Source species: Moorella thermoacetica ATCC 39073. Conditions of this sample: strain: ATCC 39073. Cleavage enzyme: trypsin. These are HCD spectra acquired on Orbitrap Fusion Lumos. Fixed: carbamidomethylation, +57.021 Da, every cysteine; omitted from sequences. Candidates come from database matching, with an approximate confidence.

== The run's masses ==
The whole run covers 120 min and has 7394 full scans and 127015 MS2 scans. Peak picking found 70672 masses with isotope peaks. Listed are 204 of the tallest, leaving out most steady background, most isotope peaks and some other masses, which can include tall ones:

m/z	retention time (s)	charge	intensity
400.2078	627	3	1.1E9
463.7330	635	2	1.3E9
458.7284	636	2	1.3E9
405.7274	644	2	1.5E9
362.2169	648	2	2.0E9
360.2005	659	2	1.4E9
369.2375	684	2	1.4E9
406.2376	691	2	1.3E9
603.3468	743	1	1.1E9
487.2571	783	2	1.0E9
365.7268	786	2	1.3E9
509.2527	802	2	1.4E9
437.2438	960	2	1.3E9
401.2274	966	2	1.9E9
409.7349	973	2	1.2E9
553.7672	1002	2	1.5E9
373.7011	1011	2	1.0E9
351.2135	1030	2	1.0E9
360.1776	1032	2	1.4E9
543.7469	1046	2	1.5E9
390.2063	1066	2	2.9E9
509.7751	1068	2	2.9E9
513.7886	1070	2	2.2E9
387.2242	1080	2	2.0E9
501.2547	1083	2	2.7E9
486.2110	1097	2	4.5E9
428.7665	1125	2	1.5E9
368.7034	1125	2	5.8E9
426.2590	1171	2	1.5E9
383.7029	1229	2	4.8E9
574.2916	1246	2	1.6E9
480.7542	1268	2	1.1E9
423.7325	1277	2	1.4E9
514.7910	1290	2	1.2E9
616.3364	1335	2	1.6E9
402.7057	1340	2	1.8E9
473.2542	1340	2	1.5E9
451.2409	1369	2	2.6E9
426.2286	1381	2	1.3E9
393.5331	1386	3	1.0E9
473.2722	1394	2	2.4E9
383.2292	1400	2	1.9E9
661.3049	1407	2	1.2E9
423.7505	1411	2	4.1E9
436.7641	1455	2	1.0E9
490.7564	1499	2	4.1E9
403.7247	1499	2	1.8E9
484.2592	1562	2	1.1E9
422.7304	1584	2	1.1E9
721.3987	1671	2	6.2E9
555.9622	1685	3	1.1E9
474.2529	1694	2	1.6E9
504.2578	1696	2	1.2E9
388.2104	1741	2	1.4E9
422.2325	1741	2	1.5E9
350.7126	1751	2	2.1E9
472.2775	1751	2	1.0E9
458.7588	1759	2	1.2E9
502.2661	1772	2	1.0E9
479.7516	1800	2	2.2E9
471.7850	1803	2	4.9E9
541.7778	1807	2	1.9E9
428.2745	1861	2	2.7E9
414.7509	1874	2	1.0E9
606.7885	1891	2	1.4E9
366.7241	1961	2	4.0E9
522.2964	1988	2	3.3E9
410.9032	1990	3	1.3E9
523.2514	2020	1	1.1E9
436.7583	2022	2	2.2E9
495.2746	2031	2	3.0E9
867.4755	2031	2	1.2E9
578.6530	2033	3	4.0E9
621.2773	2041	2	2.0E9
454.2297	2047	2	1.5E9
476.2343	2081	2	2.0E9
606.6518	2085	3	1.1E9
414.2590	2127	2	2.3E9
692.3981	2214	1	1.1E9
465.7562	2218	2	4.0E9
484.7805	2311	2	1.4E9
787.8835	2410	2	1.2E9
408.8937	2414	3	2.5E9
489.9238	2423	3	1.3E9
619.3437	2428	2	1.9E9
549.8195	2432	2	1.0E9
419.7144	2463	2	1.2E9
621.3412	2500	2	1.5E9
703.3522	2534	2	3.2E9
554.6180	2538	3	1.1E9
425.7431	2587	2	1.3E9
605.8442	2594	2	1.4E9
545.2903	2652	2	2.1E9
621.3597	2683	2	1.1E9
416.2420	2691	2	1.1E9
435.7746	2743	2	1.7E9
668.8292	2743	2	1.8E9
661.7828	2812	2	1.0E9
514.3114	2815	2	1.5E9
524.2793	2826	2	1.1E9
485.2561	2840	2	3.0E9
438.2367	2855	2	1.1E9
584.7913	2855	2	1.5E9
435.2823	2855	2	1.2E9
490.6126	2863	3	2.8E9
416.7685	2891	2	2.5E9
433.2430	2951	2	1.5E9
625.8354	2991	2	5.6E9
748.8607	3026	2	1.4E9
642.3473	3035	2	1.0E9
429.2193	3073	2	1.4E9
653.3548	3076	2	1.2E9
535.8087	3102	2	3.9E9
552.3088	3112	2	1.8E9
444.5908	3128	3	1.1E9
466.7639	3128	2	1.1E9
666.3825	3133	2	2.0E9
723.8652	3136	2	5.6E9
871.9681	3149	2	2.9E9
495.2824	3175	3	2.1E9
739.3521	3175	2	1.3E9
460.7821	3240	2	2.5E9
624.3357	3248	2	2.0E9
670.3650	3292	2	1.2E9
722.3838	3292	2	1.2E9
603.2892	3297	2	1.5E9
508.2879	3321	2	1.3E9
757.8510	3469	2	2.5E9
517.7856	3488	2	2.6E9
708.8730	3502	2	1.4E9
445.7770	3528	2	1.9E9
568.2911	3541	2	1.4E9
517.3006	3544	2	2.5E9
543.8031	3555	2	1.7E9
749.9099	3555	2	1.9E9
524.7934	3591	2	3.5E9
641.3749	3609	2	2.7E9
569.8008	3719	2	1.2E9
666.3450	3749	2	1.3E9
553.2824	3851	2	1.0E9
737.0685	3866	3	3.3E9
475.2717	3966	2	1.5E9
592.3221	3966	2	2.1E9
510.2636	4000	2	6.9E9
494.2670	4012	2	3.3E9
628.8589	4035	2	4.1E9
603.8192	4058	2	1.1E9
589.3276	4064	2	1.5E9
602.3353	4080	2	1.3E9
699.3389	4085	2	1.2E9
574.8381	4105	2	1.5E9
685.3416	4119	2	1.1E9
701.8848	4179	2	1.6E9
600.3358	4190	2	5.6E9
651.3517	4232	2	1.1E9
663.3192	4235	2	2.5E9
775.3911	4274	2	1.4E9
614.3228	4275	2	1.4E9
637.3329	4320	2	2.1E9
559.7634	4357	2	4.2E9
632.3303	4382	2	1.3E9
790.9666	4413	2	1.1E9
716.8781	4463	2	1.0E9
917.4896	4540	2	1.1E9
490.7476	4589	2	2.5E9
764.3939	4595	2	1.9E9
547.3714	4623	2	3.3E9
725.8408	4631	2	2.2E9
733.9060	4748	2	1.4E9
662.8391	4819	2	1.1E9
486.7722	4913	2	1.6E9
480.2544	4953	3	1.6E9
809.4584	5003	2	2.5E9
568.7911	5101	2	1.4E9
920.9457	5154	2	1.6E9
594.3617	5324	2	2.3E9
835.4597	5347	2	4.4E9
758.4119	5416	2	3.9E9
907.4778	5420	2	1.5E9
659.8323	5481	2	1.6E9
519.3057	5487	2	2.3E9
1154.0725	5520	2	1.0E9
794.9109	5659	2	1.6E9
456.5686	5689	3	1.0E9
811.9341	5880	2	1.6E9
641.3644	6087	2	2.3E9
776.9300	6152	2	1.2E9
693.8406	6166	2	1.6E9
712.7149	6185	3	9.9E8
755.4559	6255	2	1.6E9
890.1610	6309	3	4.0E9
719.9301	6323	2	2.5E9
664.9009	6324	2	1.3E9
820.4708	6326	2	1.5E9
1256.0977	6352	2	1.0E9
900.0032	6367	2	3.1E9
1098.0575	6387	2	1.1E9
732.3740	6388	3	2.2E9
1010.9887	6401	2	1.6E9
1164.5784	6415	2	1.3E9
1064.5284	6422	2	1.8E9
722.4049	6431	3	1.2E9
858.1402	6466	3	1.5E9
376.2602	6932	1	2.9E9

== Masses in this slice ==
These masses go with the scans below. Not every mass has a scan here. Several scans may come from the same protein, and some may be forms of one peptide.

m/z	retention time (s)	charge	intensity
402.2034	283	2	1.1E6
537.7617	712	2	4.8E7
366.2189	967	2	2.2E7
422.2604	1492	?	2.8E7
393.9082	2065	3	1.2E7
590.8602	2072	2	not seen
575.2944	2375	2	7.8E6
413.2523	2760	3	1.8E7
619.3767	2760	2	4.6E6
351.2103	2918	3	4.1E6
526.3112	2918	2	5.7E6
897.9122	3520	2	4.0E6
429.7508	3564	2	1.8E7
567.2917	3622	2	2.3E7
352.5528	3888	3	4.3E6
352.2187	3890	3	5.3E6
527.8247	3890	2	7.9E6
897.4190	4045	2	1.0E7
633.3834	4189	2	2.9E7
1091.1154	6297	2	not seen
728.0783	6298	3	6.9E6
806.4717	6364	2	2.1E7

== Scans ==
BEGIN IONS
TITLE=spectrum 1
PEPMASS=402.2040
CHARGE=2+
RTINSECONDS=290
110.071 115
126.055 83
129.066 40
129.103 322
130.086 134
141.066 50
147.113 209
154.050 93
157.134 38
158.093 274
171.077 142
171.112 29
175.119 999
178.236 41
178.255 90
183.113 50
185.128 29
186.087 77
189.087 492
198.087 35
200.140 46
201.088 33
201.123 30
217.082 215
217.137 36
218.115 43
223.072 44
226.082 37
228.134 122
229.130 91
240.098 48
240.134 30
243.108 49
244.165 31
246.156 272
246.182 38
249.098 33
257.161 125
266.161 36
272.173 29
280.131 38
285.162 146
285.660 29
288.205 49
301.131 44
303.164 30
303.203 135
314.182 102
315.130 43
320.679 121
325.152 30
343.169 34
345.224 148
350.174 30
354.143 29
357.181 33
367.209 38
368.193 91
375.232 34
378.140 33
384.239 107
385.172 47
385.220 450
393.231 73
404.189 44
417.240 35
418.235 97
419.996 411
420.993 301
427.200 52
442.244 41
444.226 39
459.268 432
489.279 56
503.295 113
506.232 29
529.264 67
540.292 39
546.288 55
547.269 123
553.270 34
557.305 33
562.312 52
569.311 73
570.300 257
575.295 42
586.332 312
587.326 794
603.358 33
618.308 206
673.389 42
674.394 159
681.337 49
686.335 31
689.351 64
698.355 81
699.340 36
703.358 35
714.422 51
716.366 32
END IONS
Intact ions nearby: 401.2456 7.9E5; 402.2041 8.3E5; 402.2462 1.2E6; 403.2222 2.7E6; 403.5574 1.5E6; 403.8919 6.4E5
Top candidate: SEQNVAR
Match confidence: high
Lower-ranked matches: none
Peak assignments:
- y1, 175.119
- y2, 246.156
- y3, 345.224
- y4, 459.268
- y5, 587.326
- y6, 716.366
- b2, 217.082
- y1-NH3, 158.093
- y2-NH3, 229.130
- y4-NH3, 442.244
- y5-NH3, 570.300
- y6-H2O, 698.355
- y6-NH3, 699.340
- y6-NH3²⁺, 350.174
- a2, 189.087

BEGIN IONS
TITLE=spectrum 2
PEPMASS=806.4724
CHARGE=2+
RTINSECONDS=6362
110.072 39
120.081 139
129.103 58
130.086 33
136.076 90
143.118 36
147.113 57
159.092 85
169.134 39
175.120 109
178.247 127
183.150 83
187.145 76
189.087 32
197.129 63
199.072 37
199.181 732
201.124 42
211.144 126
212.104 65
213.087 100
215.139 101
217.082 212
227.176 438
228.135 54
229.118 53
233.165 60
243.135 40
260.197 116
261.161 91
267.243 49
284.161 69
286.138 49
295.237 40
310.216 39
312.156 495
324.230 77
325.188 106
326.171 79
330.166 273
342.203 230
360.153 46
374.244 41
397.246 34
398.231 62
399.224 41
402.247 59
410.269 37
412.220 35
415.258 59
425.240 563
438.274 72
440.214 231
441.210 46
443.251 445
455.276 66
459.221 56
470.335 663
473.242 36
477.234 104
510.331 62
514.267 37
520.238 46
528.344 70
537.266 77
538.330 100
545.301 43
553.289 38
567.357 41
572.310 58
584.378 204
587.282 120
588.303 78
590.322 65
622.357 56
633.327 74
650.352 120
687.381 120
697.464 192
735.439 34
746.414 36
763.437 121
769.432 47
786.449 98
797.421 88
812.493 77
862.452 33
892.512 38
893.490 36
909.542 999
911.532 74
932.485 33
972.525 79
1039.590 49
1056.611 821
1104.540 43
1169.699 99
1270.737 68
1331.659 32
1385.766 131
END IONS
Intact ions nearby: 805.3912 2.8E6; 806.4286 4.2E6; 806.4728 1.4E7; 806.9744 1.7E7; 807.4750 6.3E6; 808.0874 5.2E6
Top candidate: LIDTIFPDINPLLK
Match confidence: high
Lower-ranked matches: none
Peak assignments:
- y1, 147.113
- y2, 260.197
- y4, 470.335
- y5, 584.378
- y6, 697.464
- y7, 812.493
- y8, 909.542
- y8²⁺, 455.276
- y9, 1056.611
- y10, 1169.699
- y11, 1270.737
- y12, 1385.766
- b2, 227.176
- b3, 342.203
- b4, 443.251
- y1-H2O, 129.103
- y1-NH3, 130.086
- y5-NH3, 567.357
- y7-NH3²⁺, 398.231
- y8-NH3, 892.512
- y9-NH3, 1039.590
- b4-H2O, 425.240
- b5-H2O, 538.330
- a2, 199.181
- a4, 415.258
- int. PL-CO, 183.150
- int. TI-CO, 187.145
- int. DT-CO, 189.087
- int. TI-H2O, 197.129
- int. DT-H2O, 199.072
- int. ID-CO, 201.124
- int. PL, 211.144
- int. NP, 212.104
- int. PD, 213.087
- int. TI, 215.139
- int. DT, 217.082
- int. IN, 228.135
- int. ID, 229.118
- int. IF-CO, 233.165
- int. IF, 261.161
- int. IDT-H2O, 312.156
- int. PLL, 324.230
- int. INP, 325.188
- int. PDI, 326.171
- int. IDT, 330.166
- int. FPD, 360.153
- int. INPL, 438.274
- int. PDIN, 440.214
- int. IFPD, 473.242
- int. DTIF, 477.234
- int. PDINP, 537.266
- int. PDINPL, 650.352
- immonium F, 120.081

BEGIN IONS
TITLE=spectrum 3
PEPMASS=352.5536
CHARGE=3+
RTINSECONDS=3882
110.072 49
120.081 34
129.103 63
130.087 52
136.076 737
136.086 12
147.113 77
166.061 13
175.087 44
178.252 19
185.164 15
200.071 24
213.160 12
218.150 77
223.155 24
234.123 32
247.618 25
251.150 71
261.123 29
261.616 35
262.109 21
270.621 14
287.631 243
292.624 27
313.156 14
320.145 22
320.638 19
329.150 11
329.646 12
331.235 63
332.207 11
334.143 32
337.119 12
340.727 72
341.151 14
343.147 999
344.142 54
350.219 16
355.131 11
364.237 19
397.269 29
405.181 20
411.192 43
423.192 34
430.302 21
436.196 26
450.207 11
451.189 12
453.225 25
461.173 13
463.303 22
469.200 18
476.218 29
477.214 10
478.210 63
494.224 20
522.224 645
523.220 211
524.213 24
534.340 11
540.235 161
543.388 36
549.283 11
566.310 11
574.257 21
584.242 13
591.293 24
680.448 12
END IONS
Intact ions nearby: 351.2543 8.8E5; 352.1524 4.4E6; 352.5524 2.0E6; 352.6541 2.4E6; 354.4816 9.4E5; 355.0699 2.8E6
Top candidate: NFLHLVLAK at M+1
Match confidence: fairly high
Lower-ranked matches: none
Peak assignments:
- y1, 147.113
- y2, 218.150
- y3, 331.235
- y4, 430.302
- y5, 543.388
- y6, 680.448
- y6²⁺, 340.727
- y7²⁺, 397.269
- y1-H2O, 129.103
- y1-NH3, 130.087
- a2, 234.123
- immonium H, 110.072
- immonium F, 120.081

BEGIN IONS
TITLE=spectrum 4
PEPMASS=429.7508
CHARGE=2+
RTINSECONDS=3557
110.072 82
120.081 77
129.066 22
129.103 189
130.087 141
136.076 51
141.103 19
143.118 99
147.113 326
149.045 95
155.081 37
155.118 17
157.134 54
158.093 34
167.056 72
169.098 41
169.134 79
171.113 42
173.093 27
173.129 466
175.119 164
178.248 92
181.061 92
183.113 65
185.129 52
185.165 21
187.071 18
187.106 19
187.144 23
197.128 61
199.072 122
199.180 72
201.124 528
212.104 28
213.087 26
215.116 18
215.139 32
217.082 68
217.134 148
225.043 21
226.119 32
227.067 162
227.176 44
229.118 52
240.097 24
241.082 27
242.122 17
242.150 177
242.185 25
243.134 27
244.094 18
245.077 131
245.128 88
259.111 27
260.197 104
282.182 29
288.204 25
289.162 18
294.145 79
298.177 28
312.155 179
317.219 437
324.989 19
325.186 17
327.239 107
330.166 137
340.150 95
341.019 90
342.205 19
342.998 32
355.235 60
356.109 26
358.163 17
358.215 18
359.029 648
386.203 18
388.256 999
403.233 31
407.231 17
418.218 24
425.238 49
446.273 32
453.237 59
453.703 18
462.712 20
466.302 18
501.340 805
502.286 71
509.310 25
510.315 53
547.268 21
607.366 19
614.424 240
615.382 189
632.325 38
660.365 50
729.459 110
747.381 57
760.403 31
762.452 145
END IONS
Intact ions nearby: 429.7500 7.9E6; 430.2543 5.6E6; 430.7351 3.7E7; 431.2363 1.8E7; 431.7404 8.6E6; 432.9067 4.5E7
Top candidate: EDILAGLK
Match confidence: high
Lower-ranked matches: none
Peak assignments:
- y1, 147.113
- y2, 260.197
- y3, 317.219
- y4, 388.256
- y5, 501.340
- y6, 614.424
- b2, 245.077
- b3, 358.163
- y1-H2O, 129.103
- y1-NH3, 130.087
- y2-H2O, 242.185
- b2-H2O, 227.067
- b3-H2O, 340.150
- b4-H2O, 453.237
- a2, 217.082
- a3, 330.166
- int. LAG, 242.150
- int. DIL, 342.205
- int. ILAG, 355.235

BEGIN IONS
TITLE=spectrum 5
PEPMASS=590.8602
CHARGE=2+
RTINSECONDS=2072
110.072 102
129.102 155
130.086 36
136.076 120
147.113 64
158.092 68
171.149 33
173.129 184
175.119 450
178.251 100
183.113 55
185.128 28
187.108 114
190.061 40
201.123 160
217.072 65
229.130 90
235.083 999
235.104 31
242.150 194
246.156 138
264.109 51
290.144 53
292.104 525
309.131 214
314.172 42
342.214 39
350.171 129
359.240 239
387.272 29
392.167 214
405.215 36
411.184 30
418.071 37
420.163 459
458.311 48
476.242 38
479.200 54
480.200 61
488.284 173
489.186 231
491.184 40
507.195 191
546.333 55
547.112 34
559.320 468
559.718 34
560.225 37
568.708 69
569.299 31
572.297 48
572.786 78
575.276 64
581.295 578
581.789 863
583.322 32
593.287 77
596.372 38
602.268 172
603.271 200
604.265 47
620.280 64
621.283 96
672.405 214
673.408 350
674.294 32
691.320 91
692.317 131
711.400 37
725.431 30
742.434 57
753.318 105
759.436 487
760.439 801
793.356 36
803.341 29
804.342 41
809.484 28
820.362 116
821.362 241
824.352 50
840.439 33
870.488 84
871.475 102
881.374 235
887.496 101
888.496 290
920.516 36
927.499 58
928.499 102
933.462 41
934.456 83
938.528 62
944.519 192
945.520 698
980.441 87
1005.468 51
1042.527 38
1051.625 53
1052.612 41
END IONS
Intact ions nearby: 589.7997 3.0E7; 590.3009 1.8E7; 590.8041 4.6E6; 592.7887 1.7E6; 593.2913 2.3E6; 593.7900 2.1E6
Top candidate: KLELLGEHLK at M+1
Match confidence: low
Lower-ranked matches: none
Peak assignments:
- y1, 147.113
- y5, 583.322
- y7, 809.484
- y8, 938.528
- y9, 1051.625
- b8, 920.516
- y1-H2O, 129.102
- y1-NH3, 130.086
- immonium H, 110.072

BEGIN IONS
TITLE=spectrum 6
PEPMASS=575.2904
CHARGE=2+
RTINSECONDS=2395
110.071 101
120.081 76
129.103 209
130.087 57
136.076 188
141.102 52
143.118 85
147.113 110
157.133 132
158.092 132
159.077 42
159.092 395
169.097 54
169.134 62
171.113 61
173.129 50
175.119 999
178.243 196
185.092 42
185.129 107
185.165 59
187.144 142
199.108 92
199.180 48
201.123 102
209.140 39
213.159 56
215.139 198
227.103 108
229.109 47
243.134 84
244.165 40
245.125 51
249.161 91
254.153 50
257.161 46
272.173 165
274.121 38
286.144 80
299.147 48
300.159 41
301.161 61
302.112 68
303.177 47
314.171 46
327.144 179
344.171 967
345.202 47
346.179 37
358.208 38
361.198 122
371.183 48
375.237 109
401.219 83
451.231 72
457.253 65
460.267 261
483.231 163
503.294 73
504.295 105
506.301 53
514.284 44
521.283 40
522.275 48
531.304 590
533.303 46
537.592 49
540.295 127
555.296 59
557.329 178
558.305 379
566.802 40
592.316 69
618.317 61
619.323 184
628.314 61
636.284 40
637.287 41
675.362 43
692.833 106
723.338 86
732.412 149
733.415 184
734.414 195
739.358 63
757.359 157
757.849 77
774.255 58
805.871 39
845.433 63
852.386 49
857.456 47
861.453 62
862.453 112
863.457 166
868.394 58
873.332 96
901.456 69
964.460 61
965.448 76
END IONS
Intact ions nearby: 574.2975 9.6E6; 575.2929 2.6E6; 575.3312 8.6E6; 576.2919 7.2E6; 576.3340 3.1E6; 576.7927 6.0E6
Top candidate: ALPEM[Oxidation]AAQFR
Match confidence: high
Lower-ranked matches: none
Peak assignments:
- y1, 175.119
- y4, 521.283
- y5, 592.316
- y6, 739.358
- y7, 868.394
- y8, 965.448
- y8²⁺, 483.231
- b2, 185.129
- y1-NH3, 158.092
- y6-CH4SO, 675.362
- y8-CH4SO, 901.456
- y8-CH4SO²⁺, 451.231
- a2, 157.133
- immonium F, 120.081

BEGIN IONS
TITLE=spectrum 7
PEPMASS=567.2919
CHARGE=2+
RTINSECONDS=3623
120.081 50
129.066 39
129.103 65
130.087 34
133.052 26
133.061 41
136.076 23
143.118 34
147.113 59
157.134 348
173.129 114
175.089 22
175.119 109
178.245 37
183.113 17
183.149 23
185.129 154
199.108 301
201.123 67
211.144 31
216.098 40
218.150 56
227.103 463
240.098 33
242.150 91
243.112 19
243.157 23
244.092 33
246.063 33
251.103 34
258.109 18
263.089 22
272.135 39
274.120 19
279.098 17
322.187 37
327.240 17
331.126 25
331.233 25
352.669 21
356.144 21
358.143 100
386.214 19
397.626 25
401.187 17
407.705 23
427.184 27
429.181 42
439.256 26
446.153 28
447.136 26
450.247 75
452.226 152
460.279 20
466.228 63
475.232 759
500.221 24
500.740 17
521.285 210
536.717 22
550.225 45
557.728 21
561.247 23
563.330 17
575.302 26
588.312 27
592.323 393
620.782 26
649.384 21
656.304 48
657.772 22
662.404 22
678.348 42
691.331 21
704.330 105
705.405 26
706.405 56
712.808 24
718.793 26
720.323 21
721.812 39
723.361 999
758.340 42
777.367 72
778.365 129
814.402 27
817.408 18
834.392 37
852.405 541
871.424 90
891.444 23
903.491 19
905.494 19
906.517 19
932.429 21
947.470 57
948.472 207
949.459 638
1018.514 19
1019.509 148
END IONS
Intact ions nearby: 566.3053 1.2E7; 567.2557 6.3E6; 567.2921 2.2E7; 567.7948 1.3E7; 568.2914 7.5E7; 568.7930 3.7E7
Compared with scan 6, the neutral mass is about 16.00 Da lighter. Recurring here: that scan's b2, y1, y4 and y5. Moved by the same mass, divided by the ion's charge: that scan's y6 to 723.361, y7 to 852.405, y8 to 949.459, y8²⁺ to 475.232.
Top candidate: ALPEMAAQFR
Match confidence: high
Lower-ranked matches: none
Peak assignments:
- y1, 175.119
- y2, 322.187
- y3, 450.247
- y4, 521.285
- y5, 592.323
- y6, 723.361
- y7, 852.405
- y8, 949.459
- y8²⁺, 475.232
- b2, 185.129
- y7-H2O, 834.392
- y8-NH3, 932.429
- y8-H2O²⁺, 466.228
- a2, 157.134
- int. LP-CO, 183.149
- int. PE-CO, 199.108
- int. LP, 211.144
- int. PE, 227.103
- int. MAA, 274.120
- int. PEM, 358.143
- int. PEMA, 429.181
- int. PEMAA, 500.221
- immonium F, 120.081

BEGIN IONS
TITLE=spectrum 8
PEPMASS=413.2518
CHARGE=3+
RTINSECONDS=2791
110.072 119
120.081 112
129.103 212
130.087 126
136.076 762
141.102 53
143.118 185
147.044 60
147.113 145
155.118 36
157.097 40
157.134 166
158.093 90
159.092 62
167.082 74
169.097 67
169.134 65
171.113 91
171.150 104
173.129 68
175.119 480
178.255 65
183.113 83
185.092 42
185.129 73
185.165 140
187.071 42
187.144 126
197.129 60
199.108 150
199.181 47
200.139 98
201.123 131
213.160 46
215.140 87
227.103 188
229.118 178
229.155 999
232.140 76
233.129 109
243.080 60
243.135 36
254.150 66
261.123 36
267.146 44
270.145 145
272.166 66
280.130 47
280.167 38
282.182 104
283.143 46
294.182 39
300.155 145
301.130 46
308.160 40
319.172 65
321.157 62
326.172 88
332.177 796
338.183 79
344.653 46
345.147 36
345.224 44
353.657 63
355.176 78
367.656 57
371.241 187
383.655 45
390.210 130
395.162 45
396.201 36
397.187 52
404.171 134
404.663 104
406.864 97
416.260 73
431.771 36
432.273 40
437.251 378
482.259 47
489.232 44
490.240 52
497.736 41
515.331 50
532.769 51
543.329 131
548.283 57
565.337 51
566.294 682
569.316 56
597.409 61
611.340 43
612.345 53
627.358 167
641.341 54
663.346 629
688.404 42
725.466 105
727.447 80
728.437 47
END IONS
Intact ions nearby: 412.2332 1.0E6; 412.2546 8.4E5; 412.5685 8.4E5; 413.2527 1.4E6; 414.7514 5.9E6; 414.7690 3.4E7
Top candidate: VLYHQLIPVR
Match confidence: high
Lower-ranked matches: none
Peak assignments:
- y1, 175.119
- y3, 371.241
- y5, 597.409
- y6, 725.466
- y7²⁺, 431.771
- b2, 213.160
- b5, 641.341
- y1-NH3, 158.093
- a2, 185.165
- immonium H, 110.072
- immonium Y, 136.076

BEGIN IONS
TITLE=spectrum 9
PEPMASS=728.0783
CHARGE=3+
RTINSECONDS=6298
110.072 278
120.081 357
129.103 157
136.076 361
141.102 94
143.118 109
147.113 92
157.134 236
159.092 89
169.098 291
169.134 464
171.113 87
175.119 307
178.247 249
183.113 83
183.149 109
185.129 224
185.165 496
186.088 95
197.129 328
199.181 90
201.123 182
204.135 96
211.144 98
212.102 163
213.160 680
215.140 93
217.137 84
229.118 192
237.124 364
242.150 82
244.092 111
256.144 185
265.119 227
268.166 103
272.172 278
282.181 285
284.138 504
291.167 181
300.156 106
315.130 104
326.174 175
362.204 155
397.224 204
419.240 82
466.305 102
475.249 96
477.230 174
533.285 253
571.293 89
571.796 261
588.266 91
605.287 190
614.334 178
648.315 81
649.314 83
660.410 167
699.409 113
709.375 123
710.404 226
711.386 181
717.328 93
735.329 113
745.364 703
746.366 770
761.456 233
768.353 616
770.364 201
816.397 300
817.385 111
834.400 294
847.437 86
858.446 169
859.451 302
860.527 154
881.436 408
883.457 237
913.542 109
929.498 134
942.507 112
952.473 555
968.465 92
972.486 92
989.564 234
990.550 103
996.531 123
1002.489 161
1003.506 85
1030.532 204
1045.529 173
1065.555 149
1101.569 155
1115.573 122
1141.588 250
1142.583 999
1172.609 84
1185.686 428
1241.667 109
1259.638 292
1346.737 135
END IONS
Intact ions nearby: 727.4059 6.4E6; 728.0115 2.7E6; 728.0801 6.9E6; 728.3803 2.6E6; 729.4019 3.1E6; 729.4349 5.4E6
Top candidate: LVDQAENILPVEVTSAITLR at M+1
Match confidence: fairly high
Lower-ranked matches: none
Peak assignments:
- y1, 175.119
- y6, 660.410
- y7, 761.456
- y8, 860.527
- y9, 989.564
- y11, 1185.686
- b2, 213.160
- b7, 770.364
- b8, 883.457
- b9, 996.531
- a2, 185.165

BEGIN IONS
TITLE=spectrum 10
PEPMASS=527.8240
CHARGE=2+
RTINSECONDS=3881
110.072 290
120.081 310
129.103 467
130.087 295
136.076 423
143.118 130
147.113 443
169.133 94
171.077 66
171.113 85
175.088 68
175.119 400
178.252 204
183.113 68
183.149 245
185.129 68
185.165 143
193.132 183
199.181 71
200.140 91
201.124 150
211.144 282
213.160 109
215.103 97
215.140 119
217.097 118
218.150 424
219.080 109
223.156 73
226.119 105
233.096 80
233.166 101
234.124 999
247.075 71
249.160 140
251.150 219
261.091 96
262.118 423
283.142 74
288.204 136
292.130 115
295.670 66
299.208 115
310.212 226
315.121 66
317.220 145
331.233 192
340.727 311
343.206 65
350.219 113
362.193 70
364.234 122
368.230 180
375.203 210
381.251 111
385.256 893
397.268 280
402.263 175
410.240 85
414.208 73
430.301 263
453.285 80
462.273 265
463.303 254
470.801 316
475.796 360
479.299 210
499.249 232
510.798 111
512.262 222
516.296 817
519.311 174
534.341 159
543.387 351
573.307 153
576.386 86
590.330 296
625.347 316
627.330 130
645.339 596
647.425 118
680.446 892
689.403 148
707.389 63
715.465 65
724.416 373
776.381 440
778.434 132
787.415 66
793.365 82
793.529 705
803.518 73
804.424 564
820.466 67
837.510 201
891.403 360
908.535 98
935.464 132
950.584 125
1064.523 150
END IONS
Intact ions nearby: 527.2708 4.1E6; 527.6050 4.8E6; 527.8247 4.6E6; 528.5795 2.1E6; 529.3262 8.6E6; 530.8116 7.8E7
Top candidate: NFLHLVLAK
Match confidence: high
Lower-ranked matches: none
Peak assignments:
- y1, 147.113
- y2, 218.150
- y3, 331.233
- y4, 430.301
- y5, 543.387
- y6, 680.446
- y6²⁺, 340.727
- y7, 793.529
- y7²⁺, 397.268
- y8²⁺, 470.801
- b2, 262.118
- b3, 375.203
- b4, 512.262
- b5, 625.347
- b6, 724.416
- b8, 908.535
- y1-H2O, 129.103
- y1-NH3, 130.087
- y2-H2O, 200.140
- y2-NH3, 201.124
- b6-NH3, 707.389
- b7-NH3, 820.466
- a2, 234.124
- prec-NH3²⁺, 519.311
- int. HLV, 350.219
- int. LHL, 364.234
- int. LHLV, 463.303
- immonium H, 110.072
- immonium F, 120.081

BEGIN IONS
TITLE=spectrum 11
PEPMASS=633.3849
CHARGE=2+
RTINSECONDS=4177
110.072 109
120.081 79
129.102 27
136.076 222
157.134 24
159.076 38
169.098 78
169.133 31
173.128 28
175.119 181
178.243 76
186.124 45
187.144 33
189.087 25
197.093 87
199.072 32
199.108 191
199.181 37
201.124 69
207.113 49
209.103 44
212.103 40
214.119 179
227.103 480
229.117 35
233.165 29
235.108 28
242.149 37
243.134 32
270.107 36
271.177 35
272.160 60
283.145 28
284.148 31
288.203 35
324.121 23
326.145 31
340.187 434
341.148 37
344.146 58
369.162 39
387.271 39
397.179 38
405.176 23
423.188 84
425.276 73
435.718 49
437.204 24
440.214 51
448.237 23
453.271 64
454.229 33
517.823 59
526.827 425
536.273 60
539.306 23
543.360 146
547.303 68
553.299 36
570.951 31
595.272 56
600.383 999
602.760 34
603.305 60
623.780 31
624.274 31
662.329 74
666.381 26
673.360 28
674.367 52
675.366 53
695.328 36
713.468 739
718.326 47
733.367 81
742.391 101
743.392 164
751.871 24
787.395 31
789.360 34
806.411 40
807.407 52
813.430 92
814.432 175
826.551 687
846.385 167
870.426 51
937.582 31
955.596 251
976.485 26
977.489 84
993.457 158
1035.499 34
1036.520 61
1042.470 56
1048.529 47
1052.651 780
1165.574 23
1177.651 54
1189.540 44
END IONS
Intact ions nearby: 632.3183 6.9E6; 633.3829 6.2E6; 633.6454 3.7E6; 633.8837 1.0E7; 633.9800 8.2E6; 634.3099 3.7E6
Top candidate: VNPELIGGVVIR
Match confidence: high
Lower-ranked matches: none
Peak assignments:
- y1, 175.119
- y2, 288.203
- y3, 387.271
- y5, 543.360
- y6, 600.383
- y7, 713.468
- y8, 826.551
- y9, 955.596
- y10, 1052.651
- y10²⁺, 526.827
- b2, 214.119
- b4, 440.214
- b5, 553.299
- b6, 666.381
- y2-NH3, 271.177
- y9-H2O, 937.582
- y10-H2O²⁺, 517.823
- b2-NH3, 197.093
- b4-NH3, 423.188
- b5-NH3, 536.273
- a2, 186.124
- int. PE-CO, 199.108
- int. NP, 212.103
- int. PE, 227.103
- int. EL, 243.134
- int. PEL, 340.187
- int. NPE, 341.148
- int. PELI, 453.271
- int. NPEL, 454.229
Probably mixed in: SAIFGADANWGR (2+), giving b2 159.076, b3 272.160, y6 718.326, y7 789.360, y8 846.385, y9 993.457

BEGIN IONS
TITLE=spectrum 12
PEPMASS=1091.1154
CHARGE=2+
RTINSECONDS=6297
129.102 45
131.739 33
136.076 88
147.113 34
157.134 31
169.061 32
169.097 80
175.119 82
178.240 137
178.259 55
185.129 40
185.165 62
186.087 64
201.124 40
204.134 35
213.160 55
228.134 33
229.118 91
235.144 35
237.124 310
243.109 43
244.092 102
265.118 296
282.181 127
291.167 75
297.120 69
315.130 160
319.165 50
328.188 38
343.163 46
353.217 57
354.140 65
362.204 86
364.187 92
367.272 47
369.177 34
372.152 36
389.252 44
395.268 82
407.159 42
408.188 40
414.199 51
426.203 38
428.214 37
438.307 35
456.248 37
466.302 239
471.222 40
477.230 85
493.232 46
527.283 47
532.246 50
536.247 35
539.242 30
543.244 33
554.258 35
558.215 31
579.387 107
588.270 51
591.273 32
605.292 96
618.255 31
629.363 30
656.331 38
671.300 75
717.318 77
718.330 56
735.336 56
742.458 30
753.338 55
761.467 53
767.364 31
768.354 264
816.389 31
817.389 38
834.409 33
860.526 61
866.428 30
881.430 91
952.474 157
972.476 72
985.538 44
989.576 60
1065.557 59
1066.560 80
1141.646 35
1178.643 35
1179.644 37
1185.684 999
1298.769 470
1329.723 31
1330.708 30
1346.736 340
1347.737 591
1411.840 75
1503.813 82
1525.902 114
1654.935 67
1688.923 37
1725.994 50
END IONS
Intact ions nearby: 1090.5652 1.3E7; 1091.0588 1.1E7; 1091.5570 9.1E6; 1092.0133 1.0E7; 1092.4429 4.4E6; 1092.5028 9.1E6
Top candidate: LVDQAENILPVEVTSAITLR
Match confidence: high
Lower-ranked matches: none
Peak assignments:
- y1, 175.119
- y3, 389.252
- y8, 860.526
- y9, 989.576
- y11, 1185.684
- y12, 1298.769
- y13, 1411.840
- y14, 1525.902
- y15, 1654.935
- y16, 1725.994
- b2, 213.160
- b3, 328.188
- b4, 456.248
- b5, 527.283
- b6, 656.331
- b7-NH3, 753.338
- b8-NH3, 866.428
- b14-H2O, 1503.813
- a2, 185.165
- int. DQA, 315.130
- int. VDQ, 343.163
- int. VDQA, 414.199
- int. AENI, 428.214
Probably mixed in: TYVEGQGVPALIAIYQDASGK (2+), giving y1 147.113, y2 204.134, b2 265.118, y3 291.167, y4 362.204, b3 364.187, y5 477.230, b4 493.232, y6 605.292, b7 735.336, y7 768.354, y9 952.474, y10 1065.557, y11 1178.643, y13 1346.736

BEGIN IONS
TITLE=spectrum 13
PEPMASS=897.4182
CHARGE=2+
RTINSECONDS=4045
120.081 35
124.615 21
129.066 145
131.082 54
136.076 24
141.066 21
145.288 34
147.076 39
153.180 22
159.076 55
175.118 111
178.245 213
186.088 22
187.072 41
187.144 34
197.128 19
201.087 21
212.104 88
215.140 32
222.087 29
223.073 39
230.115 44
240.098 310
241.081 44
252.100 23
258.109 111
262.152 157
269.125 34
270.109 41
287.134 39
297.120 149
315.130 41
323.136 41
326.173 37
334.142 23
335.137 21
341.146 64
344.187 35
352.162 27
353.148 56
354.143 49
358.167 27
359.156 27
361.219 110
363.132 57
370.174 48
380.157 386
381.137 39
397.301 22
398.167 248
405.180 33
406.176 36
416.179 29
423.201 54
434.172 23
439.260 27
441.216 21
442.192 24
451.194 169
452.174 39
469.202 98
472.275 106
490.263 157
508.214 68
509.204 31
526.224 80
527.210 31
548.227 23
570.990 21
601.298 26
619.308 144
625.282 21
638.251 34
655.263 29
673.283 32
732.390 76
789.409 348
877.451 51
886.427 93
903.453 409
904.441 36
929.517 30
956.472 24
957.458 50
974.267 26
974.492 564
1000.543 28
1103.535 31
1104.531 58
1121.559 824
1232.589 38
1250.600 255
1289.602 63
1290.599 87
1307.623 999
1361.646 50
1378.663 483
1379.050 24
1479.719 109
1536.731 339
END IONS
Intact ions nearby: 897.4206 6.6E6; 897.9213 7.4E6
Top candidate: EQGTAGEFANGLEEVSR
Match confidence: high
Lower-ranked matches: none
Peak assignments:
- y1, 175.118
- y2, 262.152
- y3, 361.219
- y4, 490.263
- y5, 619.308
- y6, 732.390
- y7, 789.409
- y8, 903.453
- y9, 974.492
- y10, 1121.559
- y11, 1250.600
- y12, 1307.623
- y13, 1378.663
- y14, 1479.719
- y15, 1536.731
- b2, 258.109
- b3, 315.130
- b4, 416.179
- b7, 673.283
- y5-H2O, 601.298
- y8-NH3, 886.427
- y9-H2O, 956.472
- y9-NH3, 957.458
- y10-NH3, 1104.531
- y11-H2O, 1232.589
- y12-NH3, 1290.599
- y13-NH3, 1361.646
- b2-H2O, 240.098
- b2-NH3, 241.081
- b3-H2O, 297.120
- b4-H2O, 398.167
- b5-H2O, 469.202
- b6-H2O, 526.224
- b6-NH3, 527.210
- b7-H2O, 655.263
- a2, 230.115
- a3, 287.134
- int. AG, 129.066
- int. GT-CO, 131.082
- int. GT-H2O, 141.066
- int. GT, 159.076
- int. QG, 186.088
- int. GE, 187.072
- int. GEF, 334.142
- int. TAGE, 359.156
- int. AGEF, 405.180
- immonium F, 120.081

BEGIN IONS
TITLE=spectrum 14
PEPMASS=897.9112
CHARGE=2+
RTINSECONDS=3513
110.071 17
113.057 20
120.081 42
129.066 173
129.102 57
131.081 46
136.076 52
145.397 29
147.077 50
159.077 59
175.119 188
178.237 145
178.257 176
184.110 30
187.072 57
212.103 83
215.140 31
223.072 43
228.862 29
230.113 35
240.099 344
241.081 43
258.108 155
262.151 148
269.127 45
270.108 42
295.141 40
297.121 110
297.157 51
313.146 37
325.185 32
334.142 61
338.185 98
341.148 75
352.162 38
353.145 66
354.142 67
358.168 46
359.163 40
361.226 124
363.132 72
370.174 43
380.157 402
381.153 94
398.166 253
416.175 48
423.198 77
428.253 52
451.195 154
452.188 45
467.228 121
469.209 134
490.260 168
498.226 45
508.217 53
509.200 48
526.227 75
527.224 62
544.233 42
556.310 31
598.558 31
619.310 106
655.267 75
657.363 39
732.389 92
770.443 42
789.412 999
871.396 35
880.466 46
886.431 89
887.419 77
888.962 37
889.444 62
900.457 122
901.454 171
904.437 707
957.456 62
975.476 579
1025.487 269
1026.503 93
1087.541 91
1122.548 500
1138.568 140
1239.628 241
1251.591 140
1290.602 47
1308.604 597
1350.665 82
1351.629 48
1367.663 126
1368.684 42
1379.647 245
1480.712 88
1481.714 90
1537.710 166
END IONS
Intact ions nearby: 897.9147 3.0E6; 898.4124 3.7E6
Compared with scan 13, the neutral mass is about 0.99 Da heavier. The peaks in common include scan 13's b4, y1, y2, y3, y4, y5, y6 and y7. Shifted by that mass: that scan's y8 to 904.437, y9 to 975.476, y10 to 1122.548, y11 to 1251.591, y12 to 1308.604.
Top candidate: EQGTAGEFAN[Deamidated]GLEEVSR
Match confidence: high
Lower-ranked matches: none
Peak assignments:
- y1, 175.119
- y2, 262.151
- y3, 361.226
- y4, 490.260
- y5, 619.310
- y6, 732.389
- y7, 789.412
- y8, 904.437
- y9, 975.476
- y10, 1122.548
- y11, 1251.591
- y12, 1308.604
- y13, 1379.647
- y14, 1480.712
- y15, 1537.710
- b2, 258.108
- b4, 416.175
- b6, 544.233
- y8-H2O, 886.431
- y8-NH3, 887.419
- y9-H2O, 957.456
- y12-H2O, 1290.602
- b2-H2O, 240.099
- b2-NH3, 241.081
- b3-H2O, 297.121
- b4-H2O, 398.166
- b5-H2O, 469.209
- b6-H2O, 526.227
- b7-H2O, 655.267
- a2, 230.113
- int. AG, 129.066
- int. GT-CO, 131.081
- int. GT, 159.077
- int. GE, 187.072
- int. GEF, 334.142
- immonium F, 120.081
- y14 13C, 1481.714

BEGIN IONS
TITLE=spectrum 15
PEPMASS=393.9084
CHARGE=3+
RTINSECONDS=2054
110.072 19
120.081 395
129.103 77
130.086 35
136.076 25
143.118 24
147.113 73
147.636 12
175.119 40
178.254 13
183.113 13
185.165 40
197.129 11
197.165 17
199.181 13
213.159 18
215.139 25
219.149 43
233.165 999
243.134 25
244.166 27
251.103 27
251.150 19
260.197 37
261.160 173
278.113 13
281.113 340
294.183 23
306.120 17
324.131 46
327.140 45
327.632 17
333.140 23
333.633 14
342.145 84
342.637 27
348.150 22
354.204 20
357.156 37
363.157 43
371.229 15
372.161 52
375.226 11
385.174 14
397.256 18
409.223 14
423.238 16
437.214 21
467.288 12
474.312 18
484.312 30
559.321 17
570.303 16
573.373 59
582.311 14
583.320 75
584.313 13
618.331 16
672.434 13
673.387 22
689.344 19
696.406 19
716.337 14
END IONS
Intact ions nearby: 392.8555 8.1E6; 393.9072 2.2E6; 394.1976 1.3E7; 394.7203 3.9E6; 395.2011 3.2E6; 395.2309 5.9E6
Top candidate: KLELLGEHLK
Match confidence: fairly high
Lower-ranked matches: none
Peak assignments:
- y1, 147.113
- y2, 260.197
- y3, 397.256
- y5, 583.320
- y6, 696.406
- b3, 371.229
- b4, 484.312
- y1-H2O, 129.103
- y1-NH3, 130.086
- b3-NH3, 354.204
- b4-NH3, 467.288
- immonium H, 110.072

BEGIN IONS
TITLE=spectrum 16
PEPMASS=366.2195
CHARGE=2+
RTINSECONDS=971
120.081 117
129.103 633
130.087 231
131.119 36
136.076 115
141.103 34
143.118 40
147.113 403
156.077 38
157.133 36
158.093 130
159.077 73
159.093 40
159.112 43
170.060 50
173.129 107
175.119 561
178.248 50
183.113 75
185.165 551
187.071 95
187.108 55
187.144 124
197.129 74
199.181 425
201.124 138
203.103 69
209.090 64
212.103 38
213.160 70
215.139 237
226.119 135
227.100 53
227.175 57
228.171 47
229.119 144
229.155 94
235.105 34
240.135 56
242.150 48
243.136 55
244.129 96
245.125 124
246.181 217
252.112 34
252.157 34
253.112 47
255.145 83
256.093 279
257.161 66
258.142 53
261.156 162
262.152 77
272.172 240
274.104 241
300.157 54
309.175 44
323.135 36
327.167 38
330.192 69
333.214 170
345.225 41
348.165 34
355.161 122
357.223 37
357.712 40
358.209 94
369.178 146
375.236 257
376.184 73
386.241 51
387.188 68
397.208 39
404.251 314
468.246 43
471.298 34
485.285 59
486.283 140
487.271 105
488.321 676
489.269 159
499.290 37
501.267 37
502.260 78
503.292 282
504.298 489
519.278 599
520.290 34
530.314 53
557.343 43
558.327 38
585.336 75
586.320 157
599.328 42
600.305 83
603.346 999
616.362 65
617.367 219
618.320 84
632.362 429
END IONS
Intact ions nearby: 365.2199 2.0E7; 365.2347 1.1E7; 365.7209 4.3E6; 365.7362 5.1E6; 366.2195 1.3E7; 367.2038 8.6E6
Top candidate: VLDASVK
Match confidence: high
Lower-ranked matches: none
Peak assignments:
- y1, 147.113
- y2, 246.181
- y3, 333.214
- y4, 404.251
- y5, 519.278
- y6, 632.362
- b2, 213.160
- y1-H2O, 129.103
- y1-NH3, 130.087
- y2-H2O, 228.171
- y2-NH3, 229.155
- y4-H2O, 386.241
- y5-H2O, 501.267
- b5-H2O, 468.246
- a2, 185.165
- int. DAS-H2O, 256.093
- int. DAS, 274.104
- int. LDA, 300.157
- int. LDAS, 387.188

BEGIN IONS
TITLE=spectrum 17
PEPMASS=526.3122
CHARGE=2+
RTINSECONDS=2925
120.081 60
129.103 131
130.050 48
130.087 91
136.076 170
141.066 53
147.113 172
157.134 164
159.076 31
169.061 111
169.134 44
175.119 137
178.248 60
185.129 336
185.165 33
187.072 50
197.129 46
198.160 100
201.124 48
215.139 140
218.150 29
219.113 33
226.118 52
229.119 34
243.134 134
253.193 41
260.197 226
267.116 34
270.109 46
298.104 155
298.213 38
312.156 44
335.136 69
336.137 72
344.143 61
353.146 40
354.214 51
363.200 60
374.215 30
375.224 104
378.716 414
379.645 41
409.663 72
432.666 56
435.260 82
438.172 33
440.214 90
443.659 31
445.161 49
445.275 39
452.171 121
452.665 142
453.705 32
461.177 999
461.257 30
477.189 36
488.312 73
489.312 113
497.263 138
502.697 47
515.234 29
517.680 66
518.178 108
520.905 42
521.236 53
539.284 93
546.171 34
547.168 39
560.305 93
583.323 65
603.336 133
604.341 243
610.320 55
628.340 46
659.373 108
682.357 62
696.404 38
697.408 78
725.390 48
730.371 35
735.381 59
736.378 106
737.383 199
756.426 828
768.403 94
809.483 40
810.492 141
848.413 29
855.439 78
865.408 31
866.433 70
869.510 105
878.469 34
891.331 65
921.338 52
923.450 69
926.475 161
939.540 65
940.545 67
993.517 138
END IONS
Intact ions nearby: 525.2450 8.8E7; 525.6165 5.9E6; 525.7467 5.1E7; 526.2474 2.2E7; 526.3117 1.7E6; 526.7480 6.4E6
Against scan 15, this peptide measures about 128.09 Da lighter. Shared peaks include that scan's y1, y2, y5 and y6. Shifted by that mass: that scan's b3 to 243.134 (b2 here).
Top candidate: LELLGEHLK
Match confidence: fairly high
Lower-ranked matches: none
Peak assignments:
- y1, 147.113
- y2, 260.197
- y5, 583.323
- y6, 696.404
- y7, 809.483
- b2, 243.134
- y1-H2O, 129.103
- y1-NH3, 130.087
- y8-NH3²⁺, 461.257
- a2, 215.139

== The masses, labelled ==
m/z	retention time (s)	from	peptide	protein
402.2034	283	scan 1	SEQNVAR	atpH
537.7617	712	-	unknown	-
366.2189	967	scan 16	VLDASVK	atpH
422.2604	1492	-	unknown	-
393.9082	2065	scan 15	KLELLGEHLK	atpH
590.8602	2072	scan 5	KLELLGEHLK at M+1 (uncertain)	atpH, if the peptide is right
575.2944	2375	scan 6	ALPEM[Oxidation]AAQFR	atpH
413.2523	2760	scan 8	VLYHQLIPVR	atpH
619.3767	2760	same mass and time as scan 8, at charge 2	VLYHQLIPVR	atpH
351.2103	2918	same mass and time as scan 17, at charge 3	LELLGEHLK	atpH
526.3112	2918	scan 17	LELLGEHLK	atpH
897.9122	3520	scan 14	EQGTAGEFAN[Deamidated]GLEEVSR	atpH
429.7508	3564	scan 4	EDILAGLK	atpH
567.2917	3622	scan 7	ALPEMAAQFR	atpH
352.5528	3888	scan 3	NFLHLVLAK at M+1	atpH
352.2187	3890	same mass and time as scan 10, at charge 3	NFLHLVLAK	atpH
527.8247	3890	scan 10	NFLHLVLAK	atpH
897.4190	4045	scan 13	EQGTAGEFANGLEEVSR	atpH
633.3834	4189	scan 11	VNPELIGGVVIR	atpH
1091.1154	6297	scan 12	LVDQAENILPVEVTSAITLR	atpH
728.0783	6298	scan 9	LVDQAENILPVEVTSAITLR at M+1	atpH
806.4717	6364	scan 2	LIDTIFPDINPLLK	atpH

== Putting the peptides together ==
- Scans 1, 2, 3, 4, 6, 7, 8, 9, 10, 11, 12, 13, 14, 15, 16 and 17: 12 peptides of ATP synthase subunit delta (atpH, Q2RFX6). These scans cover residues 2-8, 20-36, 47-56, 61-83, 88-97, 99-126, 143-154, 159-165 and 167-176 of its 178 residues. Scan 5 may belong here too.